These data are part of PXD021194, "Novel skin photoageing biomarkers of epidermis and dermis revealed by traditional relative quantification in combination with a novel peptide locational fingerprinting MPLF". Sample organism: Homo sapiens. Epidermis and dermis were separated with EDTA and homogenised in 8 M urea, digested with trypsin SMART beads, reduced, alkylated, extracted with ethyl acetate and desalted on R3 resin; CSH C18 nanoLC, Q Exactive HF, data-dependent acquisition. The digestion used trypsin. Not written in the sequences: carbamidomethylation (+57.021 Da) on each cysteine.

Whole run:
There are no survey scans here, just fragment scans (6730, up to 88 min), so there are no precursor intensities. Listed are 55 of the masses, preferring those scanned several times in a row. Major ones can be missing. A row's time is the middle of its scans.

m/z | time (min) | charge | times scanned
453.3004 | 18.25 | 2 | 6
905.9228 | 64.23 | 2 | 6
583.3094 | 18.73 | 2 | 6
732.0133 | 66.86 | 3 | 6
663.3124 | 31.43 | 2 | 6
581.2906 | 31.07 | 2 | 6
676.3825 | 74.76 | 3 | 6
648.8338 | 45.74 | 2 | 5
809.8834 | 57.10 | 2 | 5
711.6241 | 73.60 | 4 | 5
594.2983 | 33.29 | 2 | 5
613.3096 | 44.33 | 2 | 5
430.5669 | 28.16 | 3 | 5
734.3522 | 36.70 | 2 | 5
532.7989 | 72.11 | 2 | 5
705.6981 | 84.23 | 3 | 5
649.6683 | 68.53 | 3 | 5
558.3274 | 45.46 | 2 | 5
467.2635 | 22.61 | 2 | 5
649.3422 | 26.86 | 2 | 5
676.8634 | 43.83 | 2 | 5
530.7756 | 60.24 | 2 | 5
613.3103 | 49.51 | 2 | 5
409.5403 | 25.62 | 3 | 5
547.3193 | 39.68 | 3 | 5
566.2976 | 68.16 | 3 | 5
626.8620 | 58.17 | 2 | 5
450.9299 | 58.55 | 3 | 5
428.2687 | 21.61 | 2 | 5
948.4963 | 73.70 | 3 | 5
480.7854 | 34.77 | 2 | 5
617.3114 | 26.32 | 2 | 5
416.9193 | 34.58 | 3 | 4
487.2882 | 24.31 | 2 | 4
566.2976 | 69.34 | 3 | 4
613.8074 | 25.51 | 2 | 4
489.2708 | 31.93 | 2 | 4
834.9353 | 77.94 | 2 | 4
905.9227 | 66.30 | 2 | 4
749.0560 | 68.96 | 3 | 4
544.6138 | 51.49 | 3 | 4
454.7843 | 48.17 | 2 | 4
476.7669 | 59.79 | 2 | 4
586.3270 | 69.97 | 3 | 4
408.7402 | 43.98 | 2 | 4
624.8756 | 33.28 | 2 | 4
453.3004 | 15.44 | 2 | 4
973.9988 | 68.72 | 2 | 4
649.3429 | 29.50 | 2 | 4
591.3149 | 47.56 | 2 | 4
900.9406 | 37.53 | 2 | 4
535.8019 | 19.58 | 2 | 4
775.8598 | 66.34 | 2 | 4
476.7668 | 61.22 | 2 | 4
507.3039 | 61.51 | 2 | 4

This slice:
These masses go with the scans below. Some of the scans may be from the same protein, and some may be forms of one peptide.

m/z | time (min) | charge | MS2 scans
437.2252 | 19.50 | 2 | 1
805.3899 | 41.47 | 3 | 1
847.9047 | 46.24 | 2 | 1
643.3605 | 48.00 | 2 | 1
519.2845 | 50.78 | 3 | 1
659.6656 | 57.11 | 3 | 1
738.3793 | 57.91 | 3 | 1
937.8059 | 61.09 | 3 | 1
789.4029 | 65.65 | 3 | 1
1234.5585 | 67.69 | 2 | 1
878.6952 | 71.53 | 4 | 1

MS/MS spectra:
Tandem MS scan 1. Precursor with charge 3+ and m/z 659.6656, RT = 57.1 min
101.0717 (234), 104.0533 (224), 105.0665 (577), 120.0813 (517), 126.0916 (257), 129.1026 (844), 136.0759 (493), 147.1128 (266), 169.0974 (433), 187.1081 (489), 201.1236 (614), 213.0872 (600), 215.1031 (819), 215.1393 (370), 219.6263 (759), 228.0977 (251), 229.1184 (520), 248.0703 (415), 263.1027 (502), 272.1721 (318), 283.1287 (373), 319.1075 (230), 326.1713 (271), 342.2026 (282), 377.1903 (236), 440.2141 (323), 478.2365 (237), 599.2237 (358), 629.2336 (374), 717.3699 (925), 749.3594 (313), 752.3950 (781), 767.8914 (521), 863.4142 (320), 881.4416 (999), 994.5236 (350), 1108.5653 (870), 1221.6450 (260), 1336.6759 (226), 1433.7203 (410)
Fragment annotation: y1 at 147.1128, y7 at 752.3950, y8 at 881.4416, y9 at 994.5236, y10 at 1108.5653, y11 at 1221.6450, y12 at 1336.6759, y13 at 1433.7203, y13^2 at 717.3699, y14^2 at 767.8914, b2 at 215.1031, y1-H2O at 129.1026, a2 at 187.1081, int. DI-CO at 201.1236, int. PD at 213.0872, int. DI at 229.1184, int. PDI at 326.1713, int. PDIN at 440.2141, immonium F at 120.0813
Candidates, best first:
1) VDIDTPDINIEGSEGKFK (confidence 99%)
Source protein: Neuroblast differentiation-associated protein AHNAK (AHNAK, Q09666)

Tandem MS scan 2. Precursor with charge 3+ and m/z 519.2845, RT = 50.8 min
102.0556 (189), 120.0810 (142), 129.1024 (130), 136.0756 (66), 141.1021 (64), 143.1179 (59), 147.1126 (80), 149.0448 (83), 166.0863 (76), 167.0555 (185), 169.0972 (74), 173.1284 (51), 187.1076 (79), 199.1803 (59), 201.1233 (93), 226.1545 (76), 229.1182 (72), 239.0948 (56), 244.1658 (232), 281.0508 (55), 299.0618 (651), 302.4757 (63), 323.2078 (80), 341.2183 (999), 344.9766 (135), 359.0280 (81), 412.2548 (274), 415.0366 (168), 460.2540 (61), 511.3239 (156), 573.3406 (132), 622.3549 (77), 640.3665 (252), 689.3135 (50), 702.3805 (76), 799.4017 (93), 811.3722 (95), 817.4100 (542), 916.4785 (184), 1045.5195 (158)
Fragment annotation: y1 at 147.1126, y2 at 244.1658, y3 at 341.2183, y4 at 412.2548, y5 at 511.3239, y6 at 640.3665, b2 at 226.1545, b4 at 460.2540, b5 at 573.3406, b6 at 702.3805, b7 at 817.4100, b8 at 916.4785, b9 at 1045.5195, y1-H2O at 129.1024, y3-H2O at 323.2078, y6-H2O at 622.3549, b7-H2O at 799.4017, int. AP-CO at 141.1021, int. AP at 169.0972, int. SI-CO at 173.1284, int. SI at 201.1233, int. VE at 229.1182, int. PFSIED at 689.3135, immonium E at 102.0556, immonium F at 120.0810
Candidates, best first:
1) KPFSIEDVEVAPPK (confidence 99%)
Source protein: All-trans-retinol dehydrogenase [NAD(+)] ADH1B (ADH1B, P00325)

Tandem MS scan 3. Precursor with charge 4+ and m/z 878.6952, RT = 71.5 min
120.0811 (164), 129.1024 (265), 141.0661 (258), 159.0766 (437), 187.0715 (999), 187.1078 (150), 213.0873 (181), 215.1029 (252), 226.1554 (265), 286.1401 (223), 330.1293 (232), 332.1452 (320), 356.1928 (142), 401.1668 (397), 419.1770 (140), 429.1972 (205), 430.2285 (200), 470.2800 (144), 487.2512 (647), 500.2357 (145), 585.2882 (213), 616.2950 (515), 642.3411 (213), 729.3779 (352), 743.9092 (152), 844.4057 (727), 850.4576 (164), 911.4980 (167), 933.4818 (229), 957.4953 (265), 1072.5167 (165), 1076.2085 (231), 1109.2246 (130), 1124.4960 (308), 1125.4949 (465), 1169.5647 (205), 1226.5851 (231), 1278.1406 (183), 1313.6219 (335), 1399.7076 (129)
Fragment annotation: y4 at 430.2285, y5 at 487.2512, y6 at 616.2950, y7 at 729.3779, y8 at 844.4057, y9 at 957.4953, y10 at 1072.5167, y11 at 1169.5647, y11^2 at 585.2882, y12 at 1226.5851, y13 at 1313.6219, y27^2 at 1399.7076, y27^3 at 933.4818, y31^3 at 1076.2085, y32^3 at 1109.2246, b2 at 187.0715, b3 at 286.1401, b4 at 401.1668, b5 at 500.2357, b25^2 at 1278.1406, y1-H2O at 129.1024, y2-NH3 at 187.1078, a2 at 159.0766, int. PD at 213.0873, int. VD at 215.1029, int. PK at 226.1554, int. DVD at 330.1293, int. VDVD at 429.1972
Candidates, best first:
1) GEVDVDVPKLEGDLKGPHVDVSGPDIDIEGPEGK (confidence 90%)
Source protein: Neuroblast differentiation-associated protein AHNAK (AHNAK, Q09666)

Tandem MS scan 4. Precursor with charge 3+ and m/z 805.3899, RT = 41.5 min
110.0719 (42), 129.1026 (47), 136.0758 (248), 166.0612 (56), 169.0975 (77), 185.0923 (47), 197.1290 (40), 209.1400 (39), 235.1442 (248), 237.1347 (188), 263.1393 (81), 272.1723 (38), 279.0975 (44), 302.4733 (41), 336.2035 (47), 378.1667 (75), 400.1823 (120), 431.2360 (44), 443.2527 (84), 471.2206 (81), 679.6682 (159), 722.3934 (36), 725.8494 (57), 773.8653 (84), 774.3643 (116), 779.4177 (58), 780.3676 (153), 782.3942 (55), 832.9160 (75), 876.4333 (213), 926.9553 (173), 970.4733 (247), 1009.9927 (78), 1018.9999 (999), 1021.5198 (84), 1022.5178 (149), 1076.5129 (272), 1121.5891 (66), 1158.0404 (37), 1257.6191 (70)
Fragment annotation: y2 at 272.1723, y12^2 at 725.8494, y13^2 at 782.3942, y14^2 at 832.9160, y15^2 at 876.4333, y16^2 at 926.9553, y17^2 at 970.4733, y18^2 at 1018.9999, y18^3 at 679.6682, y19^2 at 1076.5129, y20^2 at 1158.0404, b2 at 263.1393, b3 at 378.1667, y18-H2O^2 at 1009.9927, a2 at 235.1442, int. PS at 185.0923, int. YD at 279.0975, immonium H at 110.0719, immonium Y at 136.0758
Candidates, best first:
1) VYDPSTSTLNVRWDHAEGNPR (confidence 99%)
Source protein: Collagen alpha-1(XII) chain (COL12A1, Q99715)

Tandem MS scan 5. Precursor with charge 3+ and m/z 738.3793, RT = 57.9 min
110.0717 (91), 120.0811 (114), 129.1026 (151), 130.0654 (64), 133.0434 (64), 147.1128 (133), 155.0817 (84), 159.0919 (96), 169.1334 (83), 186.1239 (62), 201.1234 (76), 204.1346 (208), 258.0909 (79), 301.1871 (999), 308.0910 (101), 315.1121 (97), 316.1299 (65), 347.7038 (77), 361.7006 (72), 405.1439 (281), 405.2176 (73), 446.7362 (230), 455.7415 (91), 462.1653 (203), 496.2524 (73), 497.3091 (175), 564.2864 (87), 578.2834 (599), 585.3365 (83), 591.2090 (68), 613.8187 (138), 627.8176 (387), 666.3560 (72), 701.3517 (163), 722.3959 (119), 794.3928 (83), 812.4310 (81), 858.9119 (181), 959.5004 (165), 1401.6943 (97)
Fragment annotation: y1 at 147.1128, y2 at 204.1346, y3 at 301.1871, y5 at 497.3091, y7 at 812.4310, y8 at 959.5004, b5 at 585.3365, b6 at 722.3959, b6^2 at 361.7006, b7^2 at 405.2176, b8^2 at 455.7415, b10^2 at 578.2834, b11^2 at 627.8176, b12 at 1401.6943, b12^2 at 701.3517, b13^2 at 794.3928, b14^2 at 858.9119, y1-H2O at 129.1026, y2-H2O at 186.1239, b8-H2O^2 at 446.7362, int. PG at 155.0817, int. VT at 201.1234, int. WE at 316.1299, immonium H at 110.0717, immonium F at 120.0811, immonium W at 159.0919
Candidates, best first:
1) LRDVTHSTMNVFWEPVPGK (confidence 99%)
Source protein: Collagen alpha-1(XII) chain (COL12A1, Q99715)

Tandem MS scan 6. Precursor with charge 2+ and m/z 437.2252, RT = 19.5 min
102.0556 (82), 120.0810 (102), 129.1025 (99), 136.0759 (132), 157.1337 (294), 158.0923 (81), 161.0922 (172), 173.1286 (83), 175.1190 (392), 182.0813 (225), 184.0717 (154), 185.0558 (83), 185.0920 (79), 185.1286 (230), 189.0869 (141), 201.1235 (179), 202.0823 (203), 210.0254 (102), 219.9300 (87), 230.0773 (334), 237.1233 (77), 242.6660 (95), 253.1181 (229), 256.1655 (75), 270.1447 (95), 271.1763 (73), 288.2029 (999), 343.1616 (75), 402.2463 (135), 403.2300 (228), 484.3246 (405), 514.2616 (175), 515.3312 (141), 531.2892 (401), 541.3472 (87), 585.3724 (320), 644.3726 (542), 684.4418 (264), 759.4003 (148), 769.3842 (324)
Fragment annotation: y1 at 175.1190, y2 at 288.2029, y4 at 531.2892, y5 at 644.3726, y6 at 759.4003, b2 at 230.0773, b3 at 343.1616, y1-NH3 at 158.0923, y2-NH3 at 271.1763, y4-NH3 at 514.2616, a2 at 202.0823, immonium E at 102.0556
Candidates, best first:
1) NDLNELR (confidence 99%)
Source protein: Unconventional myosin-Vb (MYO5B, Q9ULV0)

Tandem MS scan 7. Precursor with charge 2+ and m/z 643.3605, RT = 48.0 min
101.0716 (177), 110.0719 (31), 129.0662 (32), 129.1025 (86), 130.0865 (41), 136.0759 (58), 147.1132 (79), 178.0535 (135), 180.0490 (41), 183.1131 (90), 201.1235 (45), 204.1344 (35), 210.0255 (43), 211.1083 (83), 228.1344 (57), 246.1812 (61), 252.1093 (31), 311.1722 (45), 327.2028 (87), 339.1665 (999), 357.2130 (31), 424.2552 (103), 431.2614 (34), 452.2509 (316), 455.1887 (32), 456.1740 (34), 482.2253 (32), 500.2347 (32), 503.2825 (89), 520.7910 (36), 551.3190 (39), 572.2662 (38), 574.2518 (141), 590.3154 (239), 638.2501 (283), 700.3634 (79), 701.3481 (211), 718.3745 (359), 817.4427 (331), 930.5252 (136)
Fragment annotation: y1 at 147.1132, y2 at 246.1812, y1-H2O at 129.1025, y1-NH3 at 130.0865, a1 at 101.0716
Candidates, best first:
1) QELKQDNIAVK (confidence 60%)
2) GLAKDTNPTAAVK (confidence 10%)
3) other (confidence 30%)
Source protein: AP-3 complex subunit delta-1 (AP3D1, O14617), if the peptide is right

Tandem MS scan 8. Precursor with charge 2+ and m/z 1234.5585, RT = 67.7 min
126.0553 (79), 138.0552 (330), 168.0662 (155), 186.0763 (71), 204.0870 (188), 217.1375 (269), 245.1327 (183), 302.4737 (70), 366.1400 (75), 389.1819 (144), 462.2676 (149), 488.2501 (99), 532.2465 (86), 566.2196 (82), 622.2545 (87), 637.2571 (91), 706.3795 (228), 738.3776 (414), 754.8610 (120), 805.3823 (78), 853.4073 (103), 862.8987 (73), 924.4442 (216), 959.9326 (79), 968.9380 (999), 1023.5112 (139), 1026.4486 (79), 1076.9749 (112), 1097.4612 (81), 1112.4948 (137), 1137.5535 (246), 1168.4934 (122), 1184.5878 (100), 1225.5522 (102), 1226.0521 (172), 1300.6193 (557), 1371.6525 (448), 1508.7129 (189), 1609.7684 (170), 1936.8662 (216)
Fragment annotation: y4 at 462.2676, y6 at 738.3776, y7 at 853.4073, y8 at 924.4442, y9 at 1023.5112, y10 at 1137.5535, y11 at 1300.6193, y12 at 1371.6525, y13 at 1508.7129, y13^2 at 754.8610, y14 at 1609.7684, y14^2 at 805.3823, y15^2 at 862.8987, y17 at 1936.8662, y17^2 at 968.9380, y18^2 at 1026.4486, y19^2 at 1076.9749, y20^2 at 1112.4948, b2 at 245.1327, b5 at 532.2465, b10 at 1097.4612, b11 at 1168.4934, y17-H2O^2 at 959.9326, a2 at 217.1375, precursor-H2O^2 at 1225.5522, precursor-NH3^2 at 1226.0521, int. PDDTH at 566.2196, int. PDDTHA at 637.2571
Candidates, best first:
1) MIATDPDDTHAYNVADFESLSR (confidence 99%)
Source protein: Collagen alpha-1(XII) chain (COL12A1, Q99715)

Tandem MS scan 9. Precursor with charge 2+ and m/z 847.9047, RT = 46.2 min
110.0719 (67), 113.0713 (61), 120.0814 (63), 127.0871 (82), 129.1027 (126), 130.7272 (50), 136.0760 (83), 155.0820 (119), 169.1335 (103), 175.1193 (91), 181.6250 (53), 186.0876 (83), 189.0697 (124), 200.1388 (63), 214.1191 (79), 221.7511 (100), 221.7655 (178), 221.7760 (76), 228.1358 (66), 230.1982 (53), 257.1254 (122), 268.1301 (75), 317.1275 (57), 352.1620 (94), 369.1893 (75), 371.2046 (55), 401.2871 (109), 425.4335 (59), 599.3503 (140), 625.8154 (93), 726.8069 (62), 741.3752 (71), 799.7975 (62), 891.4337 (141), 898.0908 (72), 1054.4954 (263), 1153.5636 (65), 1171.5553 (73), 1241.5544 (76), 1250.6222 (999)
Fragment annotation: y1 at 175.1193, y3 at 401.2871, y7 at 891.4337, y8 at 1054.4954, y9 at 1153.5636, y10 at 1250.6222, y10^2 at 625.8154, b2 at 189.0697, b4 at 317.1275, int. GQ at 186.0876, int. AGQ at 257.1254, immonium Y at 136.0760
Candidates, best first:
1) GMAGQPVYSQCDLIR (confidence 99%)
Source protein: Collagen alpha-5(VI) chain (COL6A5, A8TX70)

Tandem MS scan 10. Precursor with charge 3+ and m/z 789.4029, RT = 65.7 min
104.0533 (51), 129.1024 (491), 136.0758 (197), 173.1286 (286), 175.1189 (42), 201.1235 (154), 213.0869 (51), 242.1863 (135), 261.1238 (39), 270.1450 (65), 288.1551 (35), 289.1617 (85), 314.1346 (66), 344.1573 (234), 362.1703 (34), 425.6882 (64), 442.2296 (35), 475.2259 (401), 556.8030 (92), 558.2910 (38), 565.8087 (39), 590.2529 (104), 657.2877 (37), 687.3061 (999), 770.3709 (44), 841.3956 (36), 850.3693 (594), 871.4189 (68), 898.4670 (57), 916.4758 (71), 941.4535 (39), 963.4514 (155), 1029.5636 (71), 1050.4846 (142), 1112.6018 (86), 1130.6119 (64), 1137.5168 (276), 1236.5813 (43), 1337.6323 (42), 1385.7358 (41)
Fragment annotation: y1 at 175.1189, y3 at 289.1617, y5 at 475.2259, y6 at 590.2529, y7 at 687.3061, y7^2 at 344.1573, y8 at 850.3693, y8^2 at 425.6882, y9 at 963.4514, y10 at 1050.4846, y11 at 1137.5168, y12 at 1236.5813, y13 at 1337.6323, b2 at 242.1863, b8 at 916.4758, b9 at 1029.5636, b10 at 1130.6119, b10^2 at 565.8087, b8-H2O at 898.4670, b10-H2O at 1112.6018, b10-H2O^2 at 556.8030, b13-H2O at 1385.7358, int. TV-CO at 173.1286, int. TV at 201.1235, int. PD at 213.0869, int. PY at 261.1238, int. TVS-H2O at 270.1450, int. TVS at 288.1551, int. PDT at 314.1346, int. TPY at 362.1703, int. KPDT at 442.2296, immonium Y at 136.0758
Candidates, best first:
1) LKPDTPYTITVSSLYPDGEGGR (confidence 99%)
Source protein: Collagen alpha-1(XII) chain (COL12A1, Q99715)

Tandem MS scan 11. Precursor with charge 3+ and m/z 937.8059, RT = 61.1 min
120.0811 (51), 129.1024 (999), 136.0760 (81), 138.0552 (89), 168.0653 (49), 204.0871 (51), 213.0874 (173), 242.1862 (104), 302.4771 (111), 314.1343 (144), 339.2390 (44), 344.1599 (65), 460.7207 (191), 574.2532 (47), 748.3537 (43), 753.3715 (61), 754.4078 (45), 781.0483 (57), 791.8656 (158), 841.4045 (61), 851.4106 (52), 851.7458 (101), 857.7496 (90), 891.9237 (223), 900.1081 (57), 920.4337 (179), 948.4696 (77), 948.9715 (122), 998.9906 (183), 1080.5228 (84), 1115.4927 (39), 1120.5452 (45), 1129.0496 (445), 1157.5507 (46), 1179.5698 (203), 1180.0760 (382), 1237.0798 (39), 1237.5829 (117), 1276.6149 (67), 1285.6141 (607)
Fragment annotation: y9 at 920.4337, y9^2 at 460.7207, y14^2 at 748.3537, y15^2 at 791.8656, y16^2 at 841.4045, y17^2 at 891.9237, y18^2 at 948.4696, y19^2 at 998.9906, y20^2 at 1080.5228, y21^2 at 1129.0496, y22^2 at 1179.5698, y23^2 at 1237.0798, y24^2 at 1285.6141, y25^3 at 900.1081, b2 at 242.1862, b3 at 339.2390, y11-NH3 at 1115.4927, y21-NH3^2 at 1120.5452, y24-H2O^2 at 1276.6149, int. PD at 213.0874, int. PDT at 314.1343, int. PDTPY at 574.2532, immonium Y at 136.0760, y18^2+i at 948.9715, y22^2+i at 1180.0760
Candidates, best first:
1) LKPDTPYTITVSSLYPDGEGGRMTGR (confidence 90%)
Source protein: Collagen alpha-1(XII) chain (COL12A1, Q99715)

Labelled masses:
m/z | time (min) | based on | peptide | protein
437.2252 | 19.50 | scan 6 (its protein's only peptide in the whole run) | NDLNELR | MYO5B (rests on one peptide)
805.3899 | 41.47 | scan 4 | VYDPSTSTLNVRWDHAEGNPR | COL12A1
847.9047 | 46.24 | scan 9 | GMAGQPVYSQCDLIR | COL6A5
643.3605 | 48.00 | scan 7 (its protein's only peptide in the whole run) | QELKQDNIAVK (uncertain) | AP3D1, if the peptide is right (rests on one peptide)
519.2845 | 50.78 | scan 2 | KPFSIEDVEVAPPK | ADH1B
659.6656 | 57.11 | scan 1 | VDIDTPDINIEGSEGKFK | AHNAK
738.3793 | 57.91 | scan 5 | LRDVTHSTMNVFWEPVPGK | COL12A1
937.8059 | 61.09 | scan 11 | LKPDTPYTITVSSLYPDGEGGRMTGR | COL12A1
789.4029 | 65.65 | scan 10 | LKPDTPYTITVSSLYPDGEGGR | COL12A1
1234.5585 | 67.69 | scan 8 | MIATDPDDTHAYNVADFESLSR | COL12A1
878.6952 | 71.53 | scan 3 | GEVDVDVPKLEGDLKGPHVDVSGPDIDIEGPEGK | AHNAK

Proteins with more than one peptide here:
- Scans 1 and 3: 2 peptides of Neuroblast differentiation-associated protein AHNAK (AHNAK, Q09666). These scans cover residues 2402-2435 and 3712-3729 of its 5890 residues.
- Scans 4, 5, 8, 10 and 11: 5 peptides of Collagen alpha-1(XII) chain (COL12A1, Q99715). These scans cover residues 1345-1366, 1574-1592, 1813-1838 and 1852-1872 of its 3063 residues.